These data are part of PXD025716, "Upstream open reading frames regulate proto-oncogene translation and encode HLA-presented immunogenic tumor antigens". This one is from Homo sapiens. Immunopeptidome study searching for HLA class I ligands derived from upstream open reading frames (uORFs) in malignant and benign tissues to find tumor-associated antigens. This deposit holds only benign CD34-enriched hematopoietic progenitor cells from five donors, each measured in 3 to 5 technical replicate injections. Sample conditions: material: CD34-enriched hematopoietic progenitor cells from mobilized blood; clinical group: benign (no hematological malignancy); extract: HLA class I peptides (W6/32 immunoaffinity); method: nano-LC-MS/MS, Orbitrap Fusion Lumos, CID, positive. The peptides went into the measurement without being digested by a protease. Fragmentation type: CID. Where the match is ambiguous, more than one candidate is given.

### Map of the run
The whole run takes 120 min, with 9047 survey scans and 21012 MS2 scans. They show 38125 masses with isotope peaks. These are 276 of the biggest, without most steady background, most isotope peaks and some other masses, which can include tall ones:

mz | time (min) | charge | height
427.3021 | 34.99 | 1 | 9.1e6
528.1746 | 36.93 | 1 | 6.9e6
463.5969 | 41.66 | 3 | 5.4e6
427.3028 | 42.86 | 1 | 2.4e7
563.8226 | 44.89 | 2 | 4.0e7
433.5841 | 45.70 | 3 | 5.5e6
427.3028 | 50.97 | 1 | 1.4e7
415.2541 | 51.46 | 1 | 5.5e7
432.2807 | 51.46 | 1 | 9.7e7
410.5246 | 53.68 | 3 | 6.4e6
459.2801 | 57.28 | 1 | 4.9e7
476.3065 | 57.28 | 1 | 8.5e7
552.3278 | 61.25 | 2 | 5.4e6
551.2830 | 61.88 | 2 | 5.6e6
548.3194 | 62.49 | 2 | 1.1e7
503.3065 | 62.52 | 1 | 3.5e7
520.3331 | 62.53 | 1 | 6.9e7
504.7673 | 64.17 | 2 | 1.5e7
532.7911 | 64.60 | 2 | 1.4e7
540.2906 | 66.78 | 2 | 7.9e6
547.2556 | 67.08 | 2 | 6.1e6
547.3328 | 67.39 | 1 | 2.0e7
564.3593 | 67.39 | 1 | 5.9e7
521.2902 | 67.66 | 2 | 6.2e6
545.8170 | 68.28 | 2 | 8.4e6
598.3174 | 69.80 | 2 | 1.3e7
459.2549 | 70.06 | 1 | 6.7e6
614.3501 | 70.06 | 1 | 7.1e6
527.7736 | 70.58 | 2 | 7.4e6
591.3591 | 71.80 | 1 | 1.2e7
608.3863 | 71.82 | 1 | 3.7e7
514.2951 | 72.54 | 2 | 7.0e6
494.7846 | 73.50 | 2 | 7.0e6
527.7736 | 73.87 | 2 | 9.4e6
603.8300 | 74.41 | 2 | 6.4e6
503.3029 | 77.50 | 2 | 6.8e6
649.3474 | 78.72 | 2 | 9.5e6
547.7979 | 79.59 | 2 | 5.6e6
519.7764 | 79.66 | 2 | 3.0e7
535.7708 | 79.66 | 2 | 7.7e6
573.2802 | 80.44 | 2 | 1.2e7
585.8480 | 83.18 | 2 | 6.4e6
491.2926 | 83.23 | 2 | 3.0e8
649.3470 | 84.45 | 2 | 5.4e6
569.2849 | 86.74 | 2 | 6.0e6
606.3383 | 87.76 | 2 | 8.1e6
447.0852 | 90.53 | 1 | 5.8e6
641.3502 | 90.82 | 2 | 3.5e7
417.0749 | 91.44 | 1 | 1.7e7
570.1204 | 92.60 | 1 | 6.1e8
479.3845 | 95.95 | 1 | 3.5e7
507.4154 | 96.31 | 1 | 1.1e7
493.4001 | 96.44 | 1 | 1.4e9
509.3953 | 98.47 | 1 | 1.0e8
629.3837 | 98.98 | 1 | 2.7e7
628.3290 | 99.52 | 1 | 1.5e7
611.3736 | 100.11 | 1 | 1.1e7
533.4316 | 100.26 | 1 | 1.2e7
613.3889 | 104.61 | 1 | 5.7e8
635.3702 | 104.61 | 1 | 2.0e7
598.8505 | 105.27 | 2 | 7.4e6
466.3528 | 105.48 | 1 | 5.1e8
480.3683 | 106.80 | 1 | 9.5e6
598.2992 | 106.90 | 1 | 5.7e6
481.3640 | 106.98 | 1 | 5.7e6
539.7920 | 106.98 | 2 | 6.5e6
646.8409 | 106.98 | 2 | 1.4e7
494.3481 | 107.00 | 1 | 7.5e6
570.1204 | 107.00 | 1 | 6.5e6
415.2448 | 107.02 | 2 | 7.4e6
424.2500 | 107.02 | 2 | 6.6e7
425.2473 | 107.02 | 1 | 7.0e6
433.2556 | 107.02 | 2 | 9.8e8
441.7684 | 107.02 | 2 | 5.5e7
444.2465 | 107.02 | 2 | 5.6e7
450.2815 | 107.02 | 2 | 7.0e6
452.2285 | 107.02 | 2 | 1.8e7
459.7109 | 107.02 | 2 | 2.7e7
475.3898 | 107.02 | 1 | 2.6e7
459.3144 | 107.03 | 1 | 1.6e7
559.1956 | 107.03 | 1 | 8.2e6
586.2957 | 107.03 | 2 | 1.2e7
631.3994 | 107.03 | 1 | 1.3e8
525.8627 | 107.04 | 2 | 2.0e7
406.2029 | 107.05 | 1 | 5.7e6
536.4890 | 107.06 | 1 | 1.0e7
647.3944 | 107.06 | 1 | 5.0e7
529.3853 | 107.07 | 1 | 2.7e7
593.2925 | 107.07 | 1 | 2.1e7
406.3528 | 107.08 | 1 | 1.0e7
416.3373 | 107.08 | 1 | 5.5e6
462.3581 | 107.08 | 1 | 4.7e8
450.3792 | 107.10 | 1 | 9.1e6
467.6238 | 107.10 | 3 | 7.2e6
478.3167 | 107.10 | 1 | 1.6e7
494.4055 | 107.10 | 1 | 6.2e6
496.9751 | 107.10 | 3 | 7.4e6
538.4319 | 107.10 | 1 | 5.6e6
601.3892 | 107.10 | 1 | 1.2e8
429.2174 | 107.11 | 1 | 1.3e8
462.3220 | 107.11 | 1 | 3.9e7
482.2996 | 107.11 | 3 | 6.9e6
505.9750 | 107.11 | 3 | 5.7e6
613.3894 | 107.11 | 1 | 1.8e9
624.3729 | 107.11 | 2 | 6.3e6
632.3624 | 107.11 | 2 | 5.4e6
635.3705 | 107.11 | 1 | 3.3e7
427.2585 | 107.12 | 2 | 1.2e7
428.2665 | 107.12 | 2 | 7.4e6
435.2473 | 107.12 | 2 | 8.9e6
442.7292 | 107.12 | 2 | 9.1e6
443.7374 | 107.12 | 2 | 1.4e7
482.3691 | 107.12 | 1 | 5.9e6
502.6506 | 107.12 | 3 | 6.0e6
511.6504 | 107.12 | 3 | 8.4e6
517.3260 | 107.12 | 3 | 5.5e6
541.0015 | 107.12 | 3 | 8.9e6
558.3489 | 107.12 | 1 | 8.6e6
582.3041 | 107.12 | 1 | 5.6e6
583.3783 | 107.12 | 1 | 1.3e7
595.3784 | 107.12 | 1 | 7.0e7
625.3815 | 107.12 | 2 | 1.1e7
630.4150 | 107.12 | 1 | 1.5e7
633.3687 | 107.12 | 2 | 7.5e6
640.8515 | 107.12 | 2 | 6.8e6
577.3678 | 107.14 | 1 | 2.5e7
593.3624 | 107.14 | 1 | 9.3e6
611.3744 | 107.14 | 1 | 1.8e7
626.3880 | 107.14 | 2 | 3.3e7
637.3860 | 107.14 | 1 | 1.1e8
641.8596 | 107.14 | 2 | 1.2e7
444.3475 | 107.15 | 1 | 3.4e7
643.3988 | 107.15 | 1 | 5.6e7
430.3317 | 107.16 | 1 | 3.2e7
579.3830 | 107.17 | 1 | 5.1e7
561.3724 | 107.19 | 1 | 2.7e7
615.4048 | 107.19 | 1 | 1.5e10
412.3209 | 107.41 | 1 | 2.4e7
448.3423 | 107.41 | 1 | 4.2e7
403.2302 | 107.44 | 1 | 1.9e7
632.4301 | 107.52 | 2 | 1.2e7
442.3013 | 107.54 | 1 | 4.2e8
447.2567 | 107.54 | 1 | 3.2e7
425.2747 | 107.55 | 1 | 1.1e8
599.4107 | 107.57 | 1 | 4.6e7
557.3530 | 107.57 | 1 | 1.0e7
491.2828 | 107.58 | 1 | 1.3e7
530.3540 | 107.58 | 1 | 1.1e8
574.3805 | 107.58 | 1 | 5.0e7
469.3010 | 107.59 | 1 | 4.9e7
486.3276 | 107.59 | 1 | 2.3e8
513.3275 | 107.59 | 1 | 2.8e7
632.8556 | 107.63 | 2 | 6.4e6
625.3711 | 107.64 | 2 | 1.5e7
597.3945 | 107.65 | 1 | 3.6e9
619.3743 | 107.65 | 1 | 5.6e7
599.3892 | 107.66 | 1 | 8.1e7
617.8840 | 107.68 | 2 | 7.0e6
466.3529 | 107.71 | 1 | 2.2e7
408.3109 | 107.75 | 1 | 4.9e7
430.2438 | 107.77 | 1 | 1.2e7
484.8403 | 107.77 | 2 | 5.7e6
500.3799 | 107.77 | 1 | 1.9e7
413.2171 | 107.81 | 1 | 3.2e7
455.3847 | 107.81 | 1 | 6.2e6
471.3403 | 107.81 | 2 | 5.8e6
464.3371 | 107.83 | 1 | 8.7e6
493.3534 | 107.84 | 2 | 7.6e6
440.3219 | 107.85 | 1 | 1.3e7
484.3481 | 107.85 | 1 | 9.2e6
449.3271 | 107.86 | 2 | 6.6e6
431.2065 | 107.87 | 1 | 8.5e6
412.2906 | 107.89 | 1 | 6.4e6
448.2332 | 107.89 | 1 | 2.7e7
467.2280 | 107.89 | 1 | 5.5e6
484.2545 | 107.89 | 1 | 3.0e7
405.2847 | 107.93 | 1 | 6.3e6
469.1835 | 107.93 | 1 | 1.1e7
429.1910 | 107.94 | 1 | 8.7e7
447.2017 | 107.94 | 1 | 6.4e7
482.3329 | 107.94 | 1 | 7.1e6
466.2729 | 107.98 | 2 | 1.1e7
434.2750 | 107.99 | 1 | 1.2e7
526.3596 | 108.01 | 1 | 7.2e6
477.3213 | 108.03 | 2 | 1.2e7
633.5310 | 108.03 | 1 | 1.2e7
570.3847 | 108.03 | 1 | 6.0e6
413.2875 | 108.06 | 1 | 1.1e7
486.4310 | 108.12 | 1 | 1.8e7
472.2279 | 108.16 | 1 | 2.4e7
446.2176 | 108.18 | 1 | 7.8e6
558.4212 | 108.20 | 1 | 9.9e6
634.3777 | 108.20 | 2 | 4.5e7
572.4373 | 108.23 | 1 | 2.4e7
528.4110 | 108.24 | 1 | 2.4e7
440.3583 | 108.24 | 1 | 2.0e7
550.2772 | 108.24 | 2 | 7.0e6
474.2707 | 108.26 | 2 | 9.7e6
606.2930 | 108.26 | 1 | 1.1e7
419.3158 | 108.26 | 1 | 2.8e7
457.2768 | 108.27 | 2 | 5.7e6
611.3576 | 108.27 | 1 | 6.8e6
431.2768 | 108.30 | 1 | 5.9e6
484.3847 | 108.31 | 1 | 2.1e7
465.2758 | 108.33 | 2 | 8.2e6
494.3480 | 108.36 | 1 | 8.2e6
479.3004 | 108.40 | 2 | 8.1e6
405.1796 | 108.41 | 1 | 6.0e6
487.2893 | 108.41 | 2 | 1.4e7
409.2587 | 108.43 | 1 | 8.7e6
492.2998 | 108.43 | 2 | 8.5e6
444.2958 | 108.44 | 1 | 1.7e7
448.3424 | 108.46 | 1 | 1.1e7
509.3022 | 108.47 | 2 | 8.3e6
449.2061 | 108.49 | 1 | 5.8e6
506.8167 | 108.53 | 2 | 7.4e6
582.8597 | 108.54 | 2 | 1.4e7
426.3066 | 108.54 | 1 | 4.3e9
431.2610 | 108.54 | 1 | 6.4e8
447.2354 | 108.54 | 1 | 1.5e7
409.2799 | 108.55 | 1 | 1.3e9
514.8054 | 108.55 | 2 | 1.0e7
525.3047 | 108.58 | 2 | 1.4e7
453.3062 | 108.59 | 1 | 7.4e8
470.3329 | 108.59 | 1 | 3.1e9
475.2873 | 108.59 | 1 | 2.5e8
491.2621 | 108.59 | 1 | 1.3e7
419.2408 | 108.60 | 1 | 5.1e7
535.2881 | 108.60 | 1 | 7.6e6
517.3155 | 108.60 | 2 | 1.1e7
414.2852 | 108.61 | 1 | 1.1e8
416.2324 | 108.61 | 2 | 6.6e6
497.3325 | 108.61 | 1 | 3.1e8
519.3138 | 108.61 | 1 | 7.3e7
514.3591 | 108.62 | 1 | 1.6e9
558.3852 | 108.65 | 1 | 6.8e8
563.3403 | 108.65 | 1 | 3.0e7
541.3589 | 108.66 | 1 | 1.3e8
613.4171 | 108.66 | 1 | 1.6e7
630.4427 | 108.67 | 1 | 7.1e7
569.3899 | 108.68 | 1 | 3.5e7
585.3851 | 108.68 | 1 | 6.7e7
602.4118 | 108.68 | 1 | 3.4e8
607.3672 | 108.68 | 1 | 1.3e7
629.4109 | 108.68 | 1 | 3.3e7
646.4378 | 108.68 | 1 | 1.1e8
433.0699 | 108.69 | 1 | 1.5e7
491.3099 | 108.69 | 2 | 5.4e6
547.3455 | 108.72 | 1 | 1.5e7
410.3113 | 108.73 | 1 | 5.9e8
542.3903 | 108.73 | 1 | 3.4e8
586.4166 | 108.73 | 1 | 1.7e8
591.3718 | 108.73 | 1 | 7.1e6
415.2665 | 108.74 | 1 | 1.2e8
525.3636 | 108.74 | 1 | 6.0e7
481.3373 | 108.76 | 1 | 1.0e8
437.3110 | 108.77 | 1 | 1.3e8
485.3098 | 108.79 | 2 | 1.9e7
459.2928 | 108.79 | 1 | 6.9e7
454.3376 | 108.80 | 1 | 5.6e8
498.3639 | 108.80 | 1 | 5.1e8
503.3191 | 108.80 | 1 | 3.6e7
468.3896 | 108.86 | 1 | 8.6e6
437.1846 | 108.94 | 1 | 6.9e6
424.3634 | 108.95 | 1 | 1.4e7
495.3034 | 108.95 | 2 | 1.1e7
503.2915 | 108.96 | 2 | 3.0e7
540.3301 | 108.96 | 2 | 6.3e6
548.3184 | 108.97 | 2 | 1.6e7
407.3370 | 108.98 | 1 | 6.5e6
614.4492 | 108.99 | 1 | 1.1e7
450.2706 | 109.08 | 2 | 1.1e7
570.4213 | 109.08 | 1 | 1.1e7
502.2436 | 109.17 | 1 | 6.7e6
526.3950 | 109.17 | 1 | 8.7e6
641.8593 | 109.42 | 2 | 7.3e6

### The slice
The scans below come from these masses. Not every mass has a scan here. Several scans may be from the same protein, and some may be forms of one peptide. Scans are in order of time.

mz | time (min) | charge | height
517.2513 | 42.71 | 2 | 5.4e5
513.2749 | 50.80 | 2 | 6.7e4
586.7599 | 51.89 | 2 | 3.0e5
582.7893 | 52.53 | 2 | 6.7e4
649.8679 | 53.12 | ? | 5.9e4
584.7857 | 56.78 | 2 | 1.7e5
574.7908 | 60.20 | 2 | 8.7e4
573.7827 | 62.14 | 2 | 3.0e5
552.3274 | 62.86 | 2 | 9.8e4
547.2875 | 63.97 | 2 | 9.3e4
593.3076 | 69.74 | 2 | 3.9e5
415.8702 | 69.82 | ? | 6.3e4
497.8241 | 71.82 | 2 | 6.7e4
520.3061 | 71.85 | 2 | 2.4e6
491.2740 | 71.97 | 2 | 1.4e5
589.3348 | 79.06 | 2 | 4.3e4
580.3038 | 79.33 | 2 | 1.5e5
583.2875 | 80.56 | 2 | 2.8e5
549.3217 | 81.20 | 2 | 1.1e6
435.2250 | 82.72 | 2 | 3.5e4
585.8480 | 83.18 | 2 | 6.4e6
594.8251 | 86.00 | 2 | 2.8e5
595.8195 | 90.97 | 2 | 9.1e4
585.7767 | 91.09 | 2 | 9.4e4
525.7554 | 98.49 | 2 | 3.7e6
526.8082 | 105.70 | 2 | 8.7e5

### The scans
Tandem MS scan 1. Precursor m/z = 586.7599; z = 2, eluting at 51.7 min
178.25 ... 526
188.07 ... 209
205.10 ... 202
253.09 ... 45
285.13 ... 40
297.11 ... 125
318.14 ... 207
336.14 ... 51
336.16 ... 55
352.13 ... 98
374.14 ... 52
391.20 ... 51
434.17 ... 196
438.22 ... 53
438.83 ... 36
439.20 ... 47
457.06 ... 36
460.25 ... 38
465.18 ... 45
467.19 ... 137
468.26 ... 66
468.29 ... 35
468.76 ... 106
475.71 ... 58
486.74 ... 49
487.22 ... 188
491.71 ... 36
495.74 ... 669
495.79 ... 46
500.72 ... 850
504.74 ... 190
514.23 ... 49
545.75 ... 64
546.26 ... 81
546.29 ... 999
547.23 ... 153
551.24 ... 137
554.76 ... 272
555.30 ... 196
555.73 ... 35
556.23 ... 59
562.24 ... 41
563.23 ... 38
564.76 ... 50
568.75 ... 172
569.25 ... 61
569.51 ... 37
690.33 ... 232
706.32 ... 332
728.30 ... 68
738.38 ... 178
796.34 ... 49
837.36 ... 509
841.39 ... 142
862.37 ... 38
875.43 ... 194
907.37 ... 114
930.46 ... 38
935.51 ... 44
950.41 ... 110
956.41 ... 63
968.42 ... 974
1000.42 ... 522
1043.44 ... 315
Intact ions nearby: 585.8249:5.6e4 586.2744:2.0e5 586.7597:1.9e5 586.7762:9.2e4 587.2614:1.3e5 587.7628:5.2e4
Top candidate: ATYM(+15.99)KPEMW
Confidence in the match: 0.95
Competing matches: ATYMKPEM(+15.99)W, 0.05
The peaks do not settle the modification site.
Protein: Eukaryotic translation initiation factor 3 subunit C-like protein (EIF3CL, B5ME19) (or a close relative)
Peak annotations for the leading candidate: 205.10 is y1, 336.14 is y2, 465.18 is y3, 562.24 is y4, 690.33 is y5, 837.36 is y6, 1000.42 is y7, 500.72 is y7++, 551.24 is y8++, 336.16 is b3, 968.42 is b8, 491.71 is y7-H2O++, 318.14 is b3-H2O, 950.41 is b8-H2O, 475.71 is b8-H2O++, 554.76 is precursor-CH4SO++, 439.20 is internal YM(+15.99)K
Likely also present: KSDLFFHDY/2 at m/z 586.27, with 297.11 is y2, 434.17 is y3, 728.30 is y5, 738.38 is b6, 841.39 is y6, 956.41 is y7, 1043.44 is y8

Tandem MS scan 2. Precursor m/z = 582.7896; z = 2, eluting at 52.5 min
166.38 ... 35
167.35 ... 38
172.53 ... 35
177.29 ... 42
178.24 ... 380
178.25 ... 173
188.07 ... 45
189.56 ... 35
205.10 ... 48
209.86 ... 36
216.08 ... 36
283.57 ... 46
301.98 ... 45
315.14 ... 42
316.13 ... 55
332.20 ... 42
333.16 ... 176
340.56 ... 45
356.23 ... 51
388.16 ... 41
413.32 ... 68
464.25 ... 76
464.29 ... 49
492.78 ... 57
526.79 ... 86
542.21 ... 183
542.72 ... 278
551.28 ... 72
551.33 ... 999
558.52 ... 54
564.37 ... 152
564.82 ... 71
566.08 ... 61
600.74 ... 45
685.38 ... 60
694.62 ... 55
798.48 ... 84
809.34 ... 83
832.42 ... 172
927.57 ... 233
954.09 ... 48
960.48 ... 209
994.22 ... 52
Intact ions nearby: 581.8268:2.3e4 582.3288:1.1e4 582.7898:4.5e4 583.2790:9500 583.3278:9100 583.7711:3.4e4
Top candidate: KVQDITM(+15.99)QW
Confidence in the match: 0.99
Competing matches: none
Protein: mRNA export factor GLE1 (GLE1, Q53GS7)
Peak annotations: 205.10 is y1, 333.16 is y2, 809.34 is y6, 356.23 is b3, 685.38 is b6, 832.42 is b7, 960.48 is b8, 315.14 is y2-H2O, 316.13 is y2-NH3

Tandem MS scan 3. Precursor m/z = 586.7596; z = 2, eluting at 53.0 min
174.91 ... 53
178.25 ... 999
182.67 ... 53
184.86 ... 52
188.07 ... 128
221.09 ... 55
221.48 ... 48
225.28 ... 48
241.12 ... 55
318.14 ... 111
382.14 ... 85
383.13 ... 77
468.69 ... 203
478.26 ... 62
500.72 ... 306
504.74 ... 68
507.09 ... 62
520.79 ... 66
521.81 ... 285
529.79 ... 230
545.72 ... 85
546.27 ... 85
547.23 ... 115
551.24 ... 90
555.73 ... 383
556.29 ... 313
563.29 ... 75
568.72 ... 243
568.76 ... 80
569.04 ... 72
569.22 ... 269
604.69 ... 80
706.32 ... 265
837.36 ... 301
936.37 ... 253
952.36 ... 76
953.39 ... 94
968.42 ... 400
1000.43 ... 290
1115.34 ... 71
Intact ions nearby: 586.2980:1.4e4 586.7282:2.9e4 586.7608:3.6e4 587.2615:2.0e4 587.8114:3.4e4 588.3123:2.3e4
The same precursor as scan 1. A modification may sit on another residue here, which would move the fragments between the two sites. Shared peaks include scan 1's b8, y6, y7, y7++ and y8++.
Top candidate: ATYMKPEM(+15.99)W
Confidence in the match: 0.90
Competing matches: ATYM(+15.99)KPEMW, 0.05
The peaks do not settle the modification site.
Protein: Eukaryotic translation initiation factor 3 subunit C-like protein (EIF3CL, B5ME19) (or a close relative)
Peak annotations for the leading candidate: 706.32 is y5, 837.36 is y6, 1000.43 is y7, 500.72 is y7++, 551.24 is y8++, 968.42 is b8, 318.14 is b3-H2O

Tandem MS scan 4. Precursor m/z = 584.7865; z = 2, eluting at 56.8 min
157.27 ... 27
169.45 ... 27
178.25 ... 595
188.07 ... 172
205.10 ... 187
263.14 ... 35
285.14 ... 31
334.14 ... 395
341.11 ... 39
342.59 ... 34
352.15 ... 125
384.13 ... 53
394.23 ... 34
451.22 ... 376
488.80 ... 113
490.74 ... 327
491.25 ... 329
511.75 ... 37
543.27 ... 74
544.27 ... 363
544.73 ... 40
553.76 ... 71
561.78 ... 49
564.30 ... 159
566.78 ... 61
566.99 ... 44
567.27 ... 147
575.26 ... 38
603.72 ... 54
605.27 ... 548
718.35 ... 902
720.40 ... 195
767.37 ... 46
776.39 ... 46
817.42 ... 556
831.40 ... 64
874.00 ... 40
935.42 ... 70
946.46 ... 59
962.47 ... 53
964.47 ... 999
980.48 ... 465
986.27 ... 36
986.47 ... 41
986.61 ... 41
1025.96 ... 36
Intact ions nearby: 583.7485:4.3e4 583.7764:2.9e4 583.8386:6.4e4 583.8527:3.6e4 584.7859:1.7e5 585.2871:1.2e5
Top candidate: STYVIRDEW
Confidence in the match: 0.99
Competing matches: none
Protein: Transcription initiation factor TFIID subunit 3 (TAF3, Q5VWG9)
Peak annotations: 205.10 is y1, 334.14 is y2, 605.27 is y4, 718.35 is y5, 817.42 is y6, 980.48 is y7, 490.74 is y7++, 352.15 is b3, 451.22 is b4, 564.30 is b5, 720.40 is b6, 964.47 is b8, 962.47 is y7-H2O, 946.46 is b8-H2O, 263.14 is internal YV, 491.25 is y7++ 13C

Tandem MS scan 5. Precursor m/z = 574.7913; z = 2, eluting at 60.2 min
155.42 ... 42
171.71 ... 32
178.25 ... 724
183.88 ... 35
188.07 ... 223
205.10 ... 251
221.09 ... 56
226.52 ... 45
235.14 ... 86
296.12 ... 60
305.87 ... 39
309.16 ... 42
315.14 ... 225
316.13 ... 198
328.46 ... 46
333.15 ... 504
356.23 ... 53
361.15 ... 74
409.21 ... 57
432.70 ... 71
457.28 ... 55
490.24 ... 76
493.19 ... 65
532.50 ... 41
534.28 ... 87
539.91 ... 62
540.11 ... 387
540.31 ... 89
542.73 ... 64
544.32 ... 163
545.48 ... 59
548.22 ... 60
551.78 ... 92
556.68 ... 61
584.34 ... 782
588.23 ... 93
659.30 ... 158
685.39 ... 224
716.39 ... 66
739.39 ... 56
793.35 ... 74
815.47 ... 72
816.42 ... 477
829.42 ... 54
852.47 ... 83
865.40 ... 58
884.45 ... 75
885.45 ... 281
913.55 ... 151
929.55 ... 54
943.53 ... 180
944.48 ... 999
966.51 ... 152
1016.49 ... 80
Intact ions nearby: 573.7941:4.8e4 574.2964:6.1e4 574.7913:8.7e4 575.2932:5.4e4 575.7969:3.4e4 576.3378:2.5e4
Relative to scan 2, the neutral mass is about 16.00 Da lighter. Shared peaks include scan 2's b3, b6, y1 and y2. Shifted by that mass: that scan's b7 to 816.42, b8 to 944.48, y6 to 793.35.
Top candidate: KVQDITMQW
Confidence in the match: 0.99
Competing matches: none
Protein: mRNA export factor GLE1 (GLE1, Q53GS7)
Peak annotations: 205.10 is y1, 333.15 is y2, 793.35 is y6, 356.23 is b3, 584.34 is b5, 685.39 is b6, 816.42 is b7, 944.48 is b8, 315.14 is y2-H2O, 316.13 is y2-NH3, 548.22 is y4-NH3, 361.15 is internal TMQ

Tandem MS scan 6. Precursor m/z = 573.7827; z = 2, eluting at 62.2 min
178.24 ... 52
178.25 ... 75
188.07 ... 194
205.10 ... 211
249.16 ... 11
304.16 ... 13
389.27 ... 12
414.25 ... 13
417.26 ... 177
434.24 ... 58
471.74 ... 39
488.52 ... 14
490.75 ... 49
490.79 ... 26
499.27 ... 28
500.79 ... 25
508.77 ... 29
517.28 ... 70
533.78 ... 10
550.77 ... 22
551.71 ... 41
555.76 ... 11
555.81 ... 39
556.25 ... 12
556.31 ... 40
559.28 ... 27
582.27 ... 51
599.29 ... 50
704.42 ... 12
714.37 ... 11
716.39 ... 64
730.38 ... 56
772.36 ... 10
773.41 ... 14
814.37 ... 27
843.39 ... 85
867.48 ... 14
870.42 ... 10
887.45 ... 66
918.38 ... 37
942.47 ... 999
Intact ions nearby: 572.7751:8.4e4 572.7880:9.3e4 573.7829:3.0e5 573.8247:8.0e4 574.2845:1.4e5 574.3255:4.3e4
Top candidate: KVWDDQAVW
Confidence in the match: 0.99
Competing matches: none
Protein: Cyclin-Y (CCNY, Q8ND76) (or a close relative)
Peak annotations: 205.10 is y1, 304.16 is y2, 414.25 is b3, 772.36 is b6, 843.39 is b7, 942.47 is b8, 471.74 is b8++

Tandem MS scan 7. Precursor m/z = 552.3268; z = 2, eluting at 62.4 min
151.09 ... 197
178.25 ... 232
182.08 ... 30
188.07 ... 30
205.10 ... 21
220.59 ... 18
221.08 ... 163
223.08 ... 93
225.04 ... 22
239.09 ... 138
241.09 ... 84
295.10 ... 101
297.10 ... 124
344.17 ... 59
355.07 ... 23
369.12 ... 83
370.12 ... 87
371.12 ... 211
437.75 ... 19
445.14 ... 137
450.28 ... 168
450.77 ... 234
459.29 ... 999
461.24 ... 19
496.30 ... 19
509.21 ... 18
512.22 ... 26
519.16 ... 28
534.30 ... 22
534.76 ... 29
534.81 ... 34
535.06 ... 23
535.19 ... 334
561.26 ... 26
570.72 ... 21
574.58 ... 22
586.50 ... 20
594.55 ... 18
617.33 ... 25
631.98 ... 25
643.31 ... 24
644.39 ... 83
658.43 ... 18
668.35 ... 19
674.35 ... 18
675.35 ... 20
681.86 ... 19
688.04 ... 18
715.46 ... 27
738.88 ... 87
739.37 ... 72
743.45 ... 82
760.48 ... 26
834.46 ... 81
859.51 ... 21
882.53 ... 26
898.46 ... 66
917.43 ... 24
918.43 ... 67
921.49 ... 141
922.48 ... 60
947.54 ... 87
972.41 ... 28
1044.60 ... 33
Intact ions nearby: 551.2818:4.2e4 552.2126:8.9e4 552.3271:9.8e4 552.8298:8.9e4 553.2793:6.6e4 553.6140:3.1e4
Top candidate: RLFGAVVRW
Confidence in the match: 0.90
Competing matches: none
Protein: BTB/POZ domain-containing protein 1 (BTBD1, Q9H0C5)
Peak annotations: 205.10 is y1, 834.46 is y7, 947.54 is y8, 644.39 is b6, 743.45 is b7, 450.28 is b8++, 344.17 is y2-NH3, 882.53 is b8-NH3, 715.46 is a7

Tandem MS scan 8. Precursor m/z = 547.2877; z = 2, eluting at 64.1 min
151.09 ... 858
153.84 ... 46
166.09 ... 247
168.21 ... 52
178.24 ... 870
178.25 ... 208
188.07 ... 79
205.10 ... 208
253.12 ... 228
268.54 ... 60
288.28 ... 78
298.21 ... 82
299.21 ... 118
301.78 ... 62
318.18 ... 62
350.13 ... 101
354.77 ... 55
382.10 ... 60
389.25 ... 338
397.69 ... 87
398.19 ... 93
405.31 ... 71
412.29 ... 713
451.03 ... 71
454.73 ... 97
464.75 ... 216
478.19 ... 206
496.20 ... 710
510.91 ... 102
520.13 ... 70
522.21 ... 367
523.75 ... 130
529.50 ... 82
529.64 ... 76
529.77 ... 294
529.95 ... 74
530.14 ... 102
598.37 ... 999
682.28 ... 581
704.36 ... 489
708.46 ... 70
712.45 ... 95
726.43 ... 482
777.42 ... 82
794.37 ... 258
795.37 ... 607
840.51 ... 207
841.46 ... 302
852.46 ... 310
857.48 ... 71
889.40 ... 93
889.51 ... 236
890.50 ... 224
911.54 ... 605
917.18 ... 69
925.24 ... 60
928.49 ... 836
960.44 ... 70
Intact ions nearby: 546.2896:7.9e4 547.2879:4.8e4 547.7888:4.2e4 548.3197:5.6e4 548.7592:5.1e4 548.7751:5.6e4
Top candidate: KAVLWQDSF
Confidence in the match: 0.99
Competing matches: none
Protein: Pumilio homolog 1 (PUM1, Q14671)
Peak annotations: 166.09 is y1, 253.12 is y2, 496.20 is y4, 682.28 is y5, 795.37 is y6, 299.21 is b3, 412.29 is b4, 598.37 is b5, 726.43 is b6, 841.46 is b7, 928.49 is b8, 464.75 is b8++, 350.13 is y3-H2O, 478.19 is y4-H2O

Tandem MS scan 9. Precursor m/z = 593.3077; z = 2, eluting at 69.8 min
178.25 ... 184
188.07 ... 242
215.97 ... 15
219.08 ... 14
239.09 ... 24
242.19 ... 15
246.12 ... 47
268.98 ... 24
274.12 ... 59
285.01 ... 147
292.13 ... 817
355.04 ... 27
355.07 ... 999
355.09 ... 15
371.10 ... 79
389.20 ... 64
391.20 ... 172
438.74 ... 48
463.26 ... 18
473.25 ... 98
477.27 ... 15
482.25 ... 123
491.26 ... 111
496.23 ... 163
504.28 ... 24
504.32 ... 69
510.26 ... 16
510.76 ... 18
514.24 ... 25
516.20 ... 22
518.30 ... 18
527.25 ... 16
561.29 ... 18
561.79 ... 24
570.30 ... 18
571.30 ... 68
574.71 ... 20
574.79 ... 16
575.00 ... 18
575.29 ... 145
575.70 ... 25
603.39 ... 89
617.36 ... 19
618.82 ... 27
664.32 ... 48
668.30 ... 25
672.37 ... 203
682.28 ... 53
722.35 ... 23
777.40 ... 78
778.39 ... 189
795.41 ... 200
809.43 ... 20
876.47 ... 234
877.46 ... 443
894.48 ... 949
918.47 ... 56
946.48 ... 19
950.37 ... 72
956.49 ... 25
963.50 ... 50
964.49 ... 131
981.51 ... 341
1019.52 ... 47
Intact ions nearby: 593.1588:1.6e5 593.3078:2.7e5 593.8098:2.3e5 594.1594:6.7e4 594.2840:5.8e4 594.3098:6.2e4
Top candidate: QTFHPALVSW
Confidence in the match: 0.99
Competing matches: none
Protein: SUN domain-containing protein 2 (SUN2, Q9UH99)
Peak annotations: 292.13 is y2, 391.20 is y3, 504.28 is y4, 672.37 is y6, 809.43 is y7, 956.49 is y8, 514.24 is b4, 795.41 is b7, 894.48 is b8, 981.51 is b9, 491.26 is b9++, 274.12 is y2-H2O, 496.23 is b4-H2O, 664.32 is b6-H2O, 777.40 is b7-H2O, 778.39 is b7-NH3, 389.20 is b7-H2O++, 876.47 is b8-H2O, 877.46 is b8-NH3, 438.74 is b8-H2O++, 963.50 is b9-H2O, 964.49 is b9-NH3, 482.25 is b9-H2O++

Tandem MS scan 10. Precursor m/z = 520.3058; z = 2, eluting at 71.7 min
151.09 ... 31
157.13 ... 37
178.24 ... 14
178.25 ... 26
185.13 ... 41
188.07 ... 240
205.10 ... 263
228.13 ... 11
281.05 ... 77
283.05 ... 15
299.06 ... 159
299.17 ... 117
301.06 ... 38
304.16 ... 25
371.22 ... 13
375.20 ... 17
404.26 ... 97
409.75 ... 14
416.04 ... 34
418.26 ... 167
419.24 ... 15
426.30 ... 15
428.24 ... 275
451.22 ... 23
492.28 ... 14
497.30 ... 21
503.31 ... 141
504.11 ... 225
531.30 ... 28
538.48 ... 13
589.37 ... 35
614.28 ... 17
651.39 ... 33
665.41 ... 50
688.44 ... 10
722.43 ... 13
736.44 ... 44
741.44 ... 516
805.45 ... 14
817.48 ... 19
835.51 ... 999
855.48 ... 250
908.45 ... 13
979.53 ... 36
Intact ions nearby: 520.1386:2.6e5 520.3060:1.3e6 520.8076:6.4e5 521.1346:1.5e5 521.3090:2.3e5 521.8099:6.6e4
Top candidate: ALNPLRAVW
Confidence in the match: 0.99
Competing matches: none
Protein: Polyprenal reductase (SRD5A3, Q9H8P0)
Peak annotations: 205.10 is y1, 304.16 is y2, 375.20 is y3, 531.30 is y4, 741.44 is y6, 371.22 is y6++, 855.48 is y7, 428.24 is y7++, 185.13 is b2, 299.17 is b3, 665.41 is b6, 736.44 is b7, 835.51 is b8, 418.26 is b8++, 492.28 is b5-NH3, 409.75 is b8-NH3++, 157.13 is a2, 228.13 is internal LN

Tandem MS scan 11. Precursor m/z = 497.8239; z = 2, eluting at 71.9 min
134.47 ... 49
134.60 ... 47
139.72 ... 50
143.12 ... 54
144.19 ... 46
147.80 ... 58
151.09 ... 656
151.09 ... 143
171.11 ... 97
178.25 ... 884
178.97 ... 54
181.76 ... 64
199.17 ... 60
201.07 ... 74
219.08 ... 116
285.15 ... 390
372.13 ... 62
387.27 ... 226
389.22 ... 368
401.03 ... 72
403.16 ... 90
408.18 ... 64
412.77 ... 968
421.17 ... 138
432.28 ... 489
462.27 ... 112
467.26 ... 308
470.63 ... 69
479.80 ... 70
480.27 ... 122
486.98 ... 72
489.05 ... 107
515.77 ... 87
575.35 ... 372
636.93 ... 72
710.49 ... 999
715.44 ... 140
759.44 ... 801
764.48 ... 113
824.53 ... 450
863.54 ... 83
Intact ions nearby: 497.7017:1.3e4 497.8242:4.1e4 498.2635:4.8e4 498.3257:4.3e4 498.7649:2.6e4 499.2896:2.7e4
Top candidate: AVNPLLRVI
Confidence in the match: 0.99
Competing matches: none
Protein: Ran GTPase-activating protein 1 (RANGAP1, P46060)
Peak annotations: 387.27 is y3, 710.49 is y6, 824.53 is y7, 412.77 is y7++, 171.11 is b2, 285.15 is b3, 764.48 is b7, 863.54 is b8, 432.28 is b8++, 143.12 is a2

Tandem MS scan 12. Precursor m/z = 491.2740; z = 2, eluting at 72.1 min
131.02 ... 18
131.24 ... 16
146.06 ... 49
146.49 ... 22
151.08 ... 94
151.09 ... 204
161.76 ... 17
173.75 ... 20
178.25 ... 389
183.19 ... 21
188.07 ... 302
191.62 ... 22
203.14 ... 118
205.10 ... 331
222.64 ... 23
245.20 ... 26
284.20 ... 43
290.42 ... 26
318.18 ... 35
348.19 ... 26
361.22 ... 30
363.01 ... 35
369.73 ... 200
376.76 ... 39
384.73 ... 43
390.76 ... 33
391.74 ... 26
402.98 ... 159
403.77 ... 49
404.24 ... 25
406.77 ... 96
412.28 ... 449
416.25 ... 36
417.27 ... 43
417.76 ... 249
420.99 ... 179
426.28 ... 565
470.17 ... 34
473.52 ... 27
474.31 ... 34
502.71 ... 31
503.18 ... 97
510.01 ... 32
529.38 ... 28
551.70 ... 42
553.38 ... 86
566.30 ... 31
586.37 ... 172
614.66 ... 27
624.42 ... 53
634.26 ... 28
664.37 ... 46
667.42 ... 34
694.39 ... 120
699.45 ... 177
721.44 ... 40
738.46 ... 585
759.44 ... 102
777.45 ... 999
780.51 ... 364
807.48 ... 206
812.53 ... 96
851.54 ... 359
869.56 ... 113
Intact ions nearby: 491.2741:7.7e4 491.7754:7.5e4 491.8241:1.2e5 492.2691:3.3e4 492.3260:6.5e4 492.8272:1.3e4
Top candidate: SSLKTFLW
Confidence in the match: 0.99
Competing matches: none
Protein: SUN domain-containing protein 2 (SUN2, Q9UH99)
Peak annotations: 205.10 is y1, 318.18 is y2, 566.30 is y4, 694.39 is y5, 807.48 is y6, 404.24 is y6++, 416.25 is b4, 664.37 is b6, 777.45 is b7, 759.44 is b7-H2O

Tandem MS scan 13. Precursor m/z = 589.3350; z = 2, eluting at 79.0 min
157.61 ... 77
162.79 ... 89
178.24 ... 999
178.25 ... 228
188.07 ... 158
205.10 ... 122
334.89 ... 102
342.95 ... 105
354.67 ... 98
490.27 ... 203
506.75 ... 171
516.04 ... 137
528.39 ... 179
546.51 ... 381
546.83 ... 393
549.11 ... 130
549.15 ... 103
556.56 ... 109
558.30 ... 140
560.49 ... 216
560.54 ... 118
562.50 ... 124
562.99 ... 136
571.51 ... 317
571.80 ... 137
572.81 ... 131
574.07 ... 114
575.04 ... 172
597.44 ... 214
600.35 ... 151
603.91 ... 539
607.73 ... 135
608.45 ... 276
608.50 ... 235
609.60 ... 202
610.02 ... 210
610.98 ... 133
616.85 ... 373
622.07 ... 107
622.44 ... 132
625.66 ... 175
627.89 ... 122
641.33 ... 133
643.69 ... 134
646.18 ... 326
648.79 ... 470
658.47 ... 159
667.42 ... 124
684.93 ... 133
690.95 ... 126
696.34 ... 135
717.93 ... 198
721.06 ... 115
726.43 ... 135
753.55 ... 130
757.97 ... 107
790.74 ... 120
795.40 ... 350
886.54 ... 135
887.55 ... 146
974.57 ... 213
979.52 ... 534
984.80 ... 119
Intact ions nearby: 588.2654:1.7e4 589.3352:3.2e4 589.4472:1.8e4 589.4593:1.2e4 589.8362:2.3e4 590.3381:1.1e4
Top candidate: VVLAVKEFSW
Confidence in the match: 0.90
Competing matches: none
Protein: Protein ELYS (AHCTF1, Q8WYP5)
Peak annotations: 205.10 is y1, 696.34 is y5, 795.40 is y6, 979.52 is y8, 490.27 is y8++, 886.54 is b8, 887.55 is b8 13C

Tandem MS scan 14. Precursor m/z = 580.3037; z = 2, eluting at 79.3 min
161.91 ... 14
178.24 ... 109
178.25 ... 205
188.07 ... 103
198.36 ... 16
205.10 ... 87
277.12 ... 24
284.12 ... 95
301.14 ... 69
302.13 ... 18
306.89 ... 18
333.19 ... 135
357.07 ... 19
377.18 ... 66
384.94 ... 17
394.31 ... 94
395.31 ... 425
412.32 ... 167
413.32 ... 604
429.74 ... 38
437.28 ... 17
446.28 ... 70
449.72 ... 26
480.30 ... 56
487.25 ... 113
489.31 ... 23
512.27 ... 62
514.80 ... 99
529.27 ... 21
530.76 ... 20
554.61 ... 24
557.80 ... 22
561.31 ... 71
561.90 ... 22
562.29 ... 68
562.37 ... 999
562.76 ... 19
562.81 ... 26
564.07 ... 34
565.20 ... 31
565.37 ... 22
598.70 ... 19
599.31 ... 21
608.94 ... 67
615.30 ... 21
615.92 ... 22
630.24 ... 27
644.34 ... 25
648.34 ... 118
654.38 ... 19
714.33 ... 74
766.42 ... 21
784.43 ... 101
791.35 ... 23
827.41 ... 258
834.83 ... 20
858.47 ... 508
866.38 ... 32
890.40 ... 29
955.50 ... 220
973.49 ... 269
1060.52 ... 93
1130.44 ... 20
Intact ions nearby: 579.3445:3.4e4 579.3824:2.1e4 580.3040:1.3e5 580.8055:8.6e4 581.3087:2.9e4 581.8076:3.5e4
Top candidate: VSDPLSDLKW
Confidence in the match: 0.99
Competing matches: none
Protein: Serine/threonine-protein phosphatase 2A 56 kDa regulatory subunit gamma isoform (PPP2R5C, Q13362)
Peak annotations: 205.10 is y1, 333.19 is y2, 446.28 is y3, 561.31 is y4, 648.34 is y5, 858.47 is y7, 429.74 is y7++, 973.49 is y8, 487.25 is y8++, 1060.52 is y9, 530.76 is y9++, 302.13 is b3, 512.27 is b5, 599.31 is b6, 714.33 is b7, 827.41 is b8, 955.50 is b9, 284.12 is b3-H2O, 654.38 is internal PLSDLK

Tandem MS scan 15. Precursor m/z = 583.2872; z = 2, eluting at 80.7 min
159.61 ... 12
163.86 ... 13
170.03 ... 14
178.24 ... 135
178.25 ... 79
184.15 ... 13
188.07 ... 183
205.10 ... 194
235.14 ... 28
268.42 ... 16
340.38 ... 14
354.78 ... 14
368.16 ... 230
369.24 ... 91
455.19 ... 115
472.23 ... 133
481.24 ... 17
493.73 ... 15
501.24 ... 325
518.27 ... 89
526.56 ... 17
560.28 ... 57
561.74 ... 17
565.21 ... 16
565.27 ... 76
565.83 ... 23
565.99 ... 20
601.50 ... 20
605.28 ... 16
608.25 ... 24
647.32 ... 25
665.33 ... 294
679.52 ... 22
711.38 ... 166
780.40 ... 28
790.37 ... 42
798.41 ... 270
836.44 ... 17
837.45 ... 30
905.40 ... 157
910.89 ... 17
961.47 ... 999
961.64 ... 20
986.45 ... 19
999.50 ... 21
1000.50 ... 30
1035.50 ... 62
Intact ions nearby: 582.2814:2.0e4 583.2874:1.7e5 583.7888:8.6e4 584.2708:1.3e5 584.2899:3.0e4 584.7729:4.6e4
Top candidate: HSYLPLSYW
Confidence in the match: 0.99
Competing matches: none
Protein: Thrombopoietin receptor (MPL, P40238)
Peak annotations: 205.10 is y1, 368.16 is y2, 455.19 is y3, 665.33 is y5, 501.24 is b4, 711.38 is b6, 798.41 is b7, 961.47 is b8, 481.24 is b8++, 647.32 is y5-H2O, 780.40 is b7-H2O, 472.23 is b8-H2O++

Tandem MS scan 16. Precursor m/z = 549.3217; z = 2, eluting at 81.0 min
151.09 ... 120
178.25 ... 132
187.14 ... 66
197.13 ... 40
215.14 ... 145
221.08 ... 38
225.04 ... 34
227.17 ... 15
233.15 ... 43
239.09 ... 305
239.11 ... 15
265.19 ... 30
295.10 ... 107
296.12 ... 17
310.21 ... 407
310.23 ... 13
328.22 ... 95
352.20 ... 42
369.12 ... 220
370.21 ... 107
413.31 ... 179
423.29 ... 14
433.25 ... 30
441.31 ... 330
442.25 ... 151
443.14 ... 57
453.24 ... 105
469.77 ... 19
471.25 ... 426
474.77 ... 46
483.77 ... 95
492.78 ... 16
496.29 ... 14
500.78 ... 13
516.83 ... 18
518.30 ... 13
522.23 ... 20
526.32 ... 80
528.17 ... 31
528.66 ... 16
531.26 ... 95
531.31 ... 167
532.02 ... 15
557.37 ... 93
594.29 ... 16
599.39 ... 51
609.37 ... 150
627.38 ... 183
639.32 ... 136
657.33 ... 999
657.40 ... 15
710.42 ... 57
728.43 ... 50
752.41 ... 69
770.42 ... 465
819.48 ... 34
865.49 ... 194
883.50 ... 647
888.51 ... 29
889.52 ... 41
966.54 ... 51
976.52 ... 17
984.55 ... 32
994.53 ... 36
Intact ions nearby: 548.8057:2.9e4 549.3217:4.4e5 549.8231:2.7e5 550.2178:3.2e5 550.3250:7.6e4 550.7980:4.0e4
Top candidate: LTLLWTHTL
Confidence in the match: 0.99
Competing matches: none
Protein: Protein unc-13 homolog D (UNC13D, Q70J99)
Peak annotations: 233.15 is y2, 370.21 is y3, 471.25 is y4, 657.33 is y5, 770.42 is y6, 883.50 is y7, 442.25 is y7++, 984.55 is y8, 492.78 is y8++, 215.14 is b2, 328.22 is b3, 441.31 is b4, 627.38 is b5, 728.43 is b6, 865.49 is b7, 433.25 is b7++, 966.54 is b8, 483.77 is b8++, 352.20 is y3-H2O, 453.24 is y4-H2O, 639.32 is y5-H2O, 752.41 is y6-H2O, 197.13 is b2-H2O, 310.21 is b3-H2O, 423.29 is b4-H2O, 609.37 is b5-H2O, 710.42 is b6-H2O, 474.77 is b8-H2O++, 187.14 is a2, 413.31 is a4, 599.39 is a5, 227.17 is internal LL, 239.11 is internal TH

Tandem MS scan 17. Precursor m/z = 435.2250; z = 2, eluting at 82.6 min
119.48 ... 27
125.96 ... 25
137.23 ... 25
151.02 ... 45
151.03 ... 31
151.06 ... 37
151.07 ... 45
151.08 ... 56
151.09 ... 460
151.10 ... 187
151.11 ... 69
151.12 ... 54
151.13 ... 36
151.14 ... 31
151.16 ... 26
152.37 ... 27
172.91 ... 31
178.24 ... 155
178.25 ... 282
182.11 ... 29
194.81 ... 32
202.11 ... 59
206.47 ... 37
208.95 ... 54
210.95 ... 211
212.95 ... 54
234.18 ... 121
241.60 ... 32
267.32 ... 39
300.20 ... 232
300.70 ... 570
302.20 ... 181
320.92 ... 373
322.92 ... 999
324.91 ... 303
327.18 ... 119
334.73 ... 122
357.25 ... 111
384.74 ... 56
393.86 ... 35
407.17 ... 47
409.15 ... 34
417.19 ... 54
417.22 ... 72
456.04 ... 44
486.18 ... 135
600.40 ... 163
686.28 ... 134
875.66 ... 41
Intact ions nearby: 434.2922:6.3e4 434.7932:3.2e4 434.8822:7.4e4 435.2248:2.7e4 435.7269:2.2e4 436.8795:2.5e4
Top candidate: no peptide assigned

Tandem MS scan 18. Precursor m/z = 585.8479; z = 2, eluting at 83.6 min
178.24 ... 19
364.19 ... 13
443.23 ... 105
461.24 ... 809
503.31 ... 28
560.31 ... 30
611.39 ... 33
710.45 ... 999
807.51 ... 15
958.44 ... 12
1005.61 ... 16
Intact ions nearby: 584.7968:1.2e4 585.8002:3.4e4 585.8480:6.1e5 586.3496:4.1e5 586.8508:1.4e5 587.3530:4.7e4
Top candidate: RILDIVPPTF
Confidence in the match: 0.90
Competing matches: none
Protein: Nuclear cap-binding protein subunit 1 (NCBP1, Q09161)
Peak annotations: 364.19 is y3, 461.24 is y4, 560.31 is y5, 611.39 is b5, 710.45 is b6, 807.51 is b7, 1005.61 is b9, 503.31 is b9++, 443.23 is y4-H2O

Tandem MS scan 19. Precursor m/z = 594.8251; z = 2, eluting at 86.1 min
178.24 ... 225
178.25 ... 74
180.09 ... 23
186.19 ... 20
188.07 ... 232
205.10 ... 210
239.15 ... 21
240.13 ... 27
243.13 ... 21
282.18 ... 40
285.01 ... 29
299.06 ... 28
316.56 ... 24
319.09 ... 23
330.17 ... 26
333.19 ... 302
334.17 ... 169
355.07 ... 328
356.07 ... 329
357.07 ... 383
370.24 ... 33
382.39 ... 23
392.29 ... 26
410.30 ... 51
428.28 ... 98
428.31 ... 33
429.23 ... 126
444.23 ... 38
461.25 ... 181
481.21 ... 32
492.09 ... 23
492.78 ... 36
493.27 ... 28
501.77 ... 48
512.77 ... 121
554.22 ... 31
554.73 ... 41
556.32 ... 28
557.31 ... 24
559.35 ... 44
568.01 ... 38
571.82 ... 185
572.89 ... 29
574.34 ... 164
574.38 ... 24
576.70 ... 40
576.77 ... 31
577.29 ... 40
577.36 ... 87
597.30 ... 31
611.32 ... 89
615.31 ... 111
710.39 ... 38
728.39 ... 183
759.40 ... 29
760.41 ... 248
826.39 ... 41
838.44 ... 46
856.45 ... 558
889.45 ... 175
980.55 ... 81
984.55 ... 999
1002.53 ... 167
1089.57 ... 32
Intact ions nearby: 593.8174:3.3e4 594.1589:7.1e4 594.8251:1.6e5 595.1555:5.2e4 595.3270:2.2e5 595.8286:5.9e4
Top candidate: VSLEWLQKW
Confidence in the match: 0.99
Competing matches: none
Protein: Ubiquitin carboxyl-terminal hydrolase 48 (USP48, Q86UV5)
Peak annotations: 205.10 is y1, 333.19 is y2, 461.25 is y3, 574.34 is y4, 760.41 is y5, 889.45 is y6, 1002.53 is y7, 501.77 is y7++, 1089.57 is y8, 429.23 is b4, 615.31 is b5, 728.39 is b6, 856.45 is b7, 984.55 is b8, 492.78 is b8++, 444.23 is y3-NH3, 556.32 is y4-H2O, 557.31 is y4-NH3, 282.18 is b3-H2O, 597.30 is b5-H2O, 710.39 is b6-H2O, 838.44 is b7-H2O, 243.13 is internal LE, 330.17 is internal SLE, 370.24 is internal LQK

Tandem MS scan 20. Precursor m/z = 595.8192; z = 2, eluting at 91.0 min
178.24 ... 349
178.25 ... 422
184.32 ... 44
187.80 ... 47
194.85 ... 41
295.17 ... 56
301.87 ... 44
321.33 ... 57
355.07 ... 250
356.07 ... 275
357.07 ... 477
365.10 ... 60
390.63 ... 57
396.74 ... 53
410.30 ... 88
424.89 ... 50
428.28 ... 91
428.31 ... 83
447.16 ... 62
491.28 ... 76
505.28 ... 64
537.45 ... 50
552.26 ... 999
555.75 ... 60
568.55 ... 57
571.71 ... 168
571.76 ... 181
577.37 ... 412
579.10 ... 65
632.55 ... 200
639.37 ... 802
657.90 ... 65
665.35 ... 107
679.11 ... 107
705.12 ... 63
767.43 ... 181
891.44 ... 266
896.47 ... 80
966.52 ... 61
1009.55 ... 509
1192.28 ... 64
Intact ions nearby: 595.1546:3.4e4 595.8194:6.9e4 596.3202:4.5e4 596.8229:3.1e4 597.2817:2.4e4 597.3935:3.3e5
Top candidate: VSLPEIQELY
Confidence in the match: 0.99
Competing matches: none
Protein: Lysine-specific demethylase 5B (KDM5B, Q9UGL1)
Peak annotations: 295.17 is y2, 552.26 is y4, 665.35 is y5, 891.44 is y7, 639.37 is b6, 767.43 is b7, 896.47 is b8, 1009.55 is b9

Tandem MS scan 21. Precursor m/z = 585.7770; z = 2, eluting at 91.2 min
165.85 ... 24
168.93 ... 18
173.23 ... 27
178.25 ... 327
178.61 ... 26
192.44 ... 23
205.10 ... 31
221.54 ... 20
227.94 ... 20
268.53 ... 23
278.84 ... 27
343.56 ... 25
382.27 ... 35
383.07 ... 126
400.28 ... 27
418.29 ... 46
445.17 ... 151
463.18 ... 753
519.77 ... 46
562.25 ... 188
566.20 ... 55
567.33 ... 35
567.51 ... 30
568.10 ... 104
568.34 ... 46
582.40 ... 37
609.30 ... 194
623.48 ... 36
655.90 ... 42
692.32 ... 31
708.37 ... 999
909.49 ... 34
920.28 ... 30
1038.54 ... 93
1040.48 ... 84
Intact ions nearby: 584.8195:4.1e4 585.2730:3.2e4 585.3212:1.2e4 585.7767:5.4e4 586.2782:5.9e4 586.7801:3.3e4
Top candidate: VSQFFVEEW
Confidence in the match: 0.90
Competing matches: none
Protein: Ubiquitin carboxyl-terminal hydrolase 48 (USP48, Q86UV5)
Peak annotations: 205.10 is y1, 463.18 is y3, 562.25 is y4, 609.30 is b5, 708.37 is b6, 445.17 is y3-H2O

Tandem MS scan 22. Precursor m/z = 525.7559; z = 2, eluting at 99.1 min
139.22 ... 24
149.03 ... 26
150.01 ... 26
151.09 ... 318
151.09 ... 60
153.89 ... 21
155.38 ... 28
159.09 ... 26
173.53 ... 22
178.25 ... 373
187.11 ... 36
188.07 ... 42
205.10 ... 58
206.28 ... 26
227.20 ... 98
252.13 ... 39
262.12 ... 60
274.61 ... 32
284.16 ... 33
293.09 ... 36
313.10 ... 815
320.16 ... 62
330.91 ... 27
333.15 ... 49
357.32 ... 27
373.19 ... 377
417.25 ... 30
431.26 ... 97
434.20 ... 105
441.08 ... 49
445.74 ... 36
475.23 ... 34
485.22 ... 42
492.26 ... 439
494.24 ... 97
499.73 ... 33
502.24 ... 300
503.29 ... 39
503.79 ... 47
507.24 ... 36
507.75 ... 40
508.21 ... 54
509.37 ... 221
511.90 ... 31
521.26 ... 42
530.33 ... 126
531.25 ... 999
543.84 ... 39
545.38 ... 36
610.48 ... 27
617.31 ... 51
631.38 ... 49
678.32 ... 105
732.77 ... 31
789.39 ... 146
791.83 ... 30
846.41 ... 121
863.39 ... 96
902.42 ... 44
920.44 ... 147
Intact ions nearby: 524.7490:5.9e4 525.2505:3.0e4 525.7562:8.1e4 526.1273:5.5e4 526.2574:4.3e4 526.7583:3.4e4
Top candidate: SVWFPTAGW
Confidence in the match: 0.99
Competing matches: none
Protein: Caspase recruitment domain-containing protein 8 (CARD8, Q9Y2G2)
Peak annotations: 205.10 is y1, 262.12 is y2, 333.15 is y3, 434.20 is y4, 531.25 is y5, 678.32 is y6, 187.11 is b2, 373.19 is b3, 617.31 is b5, 789.39 is b7, 846.41 is b8, 502.24 is b4-H2O, 159.09 is W immonium

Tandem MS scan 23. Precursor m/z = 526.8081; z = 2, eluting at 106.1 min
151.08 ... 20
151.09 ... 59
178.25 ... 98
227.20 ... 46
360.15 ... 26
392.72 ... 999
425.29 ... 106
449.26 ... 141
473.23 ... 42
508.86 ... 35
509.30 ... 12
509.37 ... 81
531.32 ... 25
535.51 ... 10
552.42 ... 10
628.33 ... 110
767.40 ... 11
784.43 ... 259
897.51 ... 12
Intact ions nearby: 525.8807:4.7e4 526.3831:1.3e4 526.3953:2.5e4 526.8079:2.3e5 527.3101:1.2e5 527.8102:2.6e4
Top candidate: no confident match

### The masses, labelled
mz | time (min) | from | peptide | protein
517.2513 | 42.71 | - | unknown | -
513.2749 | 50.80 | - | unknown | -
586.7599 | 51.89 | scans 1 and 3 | ATYM(+15.99)KPEMW (site uncertain) | EIF3CL (or a close relative)
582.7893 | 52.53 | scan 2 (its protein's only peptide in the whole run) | KVQDITM(+15.99)QW | GLE1 (rests on one peptide)
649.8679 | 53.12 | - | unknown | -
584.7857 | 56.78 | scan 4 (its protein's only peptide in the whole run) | STYVIRDEW | TAF3 (rests on one peptide)
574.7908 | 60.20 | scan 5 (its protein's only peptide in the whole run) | KVQDITMQW | GLE1 (rests on one peptide)
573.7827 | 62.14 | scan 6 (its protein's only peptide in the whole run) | KVWDDQAVW | CCNY (or a close relative) (rests on one peptide)
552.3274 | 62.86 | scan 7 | RLFGAVVRW | BTBD1
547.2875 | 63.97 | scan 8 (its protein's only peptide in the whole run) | KAVLWQDSF | PUM1 (rests on one peptide)
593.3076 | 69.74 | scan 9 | QTFHPALVSW | SUN2
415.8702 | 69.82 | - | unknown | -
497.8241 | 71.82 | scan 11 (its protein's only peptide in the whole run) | AVNPLLRVI | RANGAP1 (rests on one peptide)
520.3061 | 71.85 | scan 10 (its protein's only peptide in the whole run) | ALNPLRAVW | SRD5A3 (rests on one peptide)
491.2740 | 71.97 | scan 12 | SSLKTFLW | SUN2
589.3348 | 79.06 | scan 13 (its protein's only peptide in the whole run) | VVLAVKEFSW | AHCTF1 (rests on one peptide)
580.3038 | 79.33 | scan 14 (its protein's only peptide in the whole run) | VSDPLSDLKW | PPP2R5C (rests on one peptide)
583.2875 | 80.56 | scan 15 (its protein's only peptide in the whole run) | HSYLPLSYW | MPL (rests on one peptide)
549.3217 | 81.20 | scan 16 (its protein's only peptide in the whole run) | LTLLWTHTL | UNC13D (rests on one peptide)
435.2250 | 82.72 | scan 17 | unknown | -
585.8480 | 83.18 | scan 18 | RILDIVPPTF | NCBP1
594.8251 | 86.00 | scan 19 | VSLEWLQKW | USP48
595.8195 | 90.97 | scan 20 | VSLPEIQELY | KDM5B
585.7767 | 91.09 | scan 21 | VSQFFVEEW | USP48
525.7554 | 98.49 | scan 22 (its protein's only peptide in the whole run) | SVWFPTAGW | CARD8 (rests on one peptide)
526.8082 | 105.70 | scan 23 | unknown | -

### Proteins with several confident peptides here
- Scans 9 and 12: 2 peptides of SUN domain-containing protein 2 (SUN2, Q9UH99). These scans cover residues 208-215 and 239-248 of its 717 residues.
- Scans 19 and 21: 2 peptides of Ubiquitin carboxyl-terminal hydrolase 48 (USP48, Q86UV5). These scans cover residues 489-497 and 745-753 of its 1035 residues.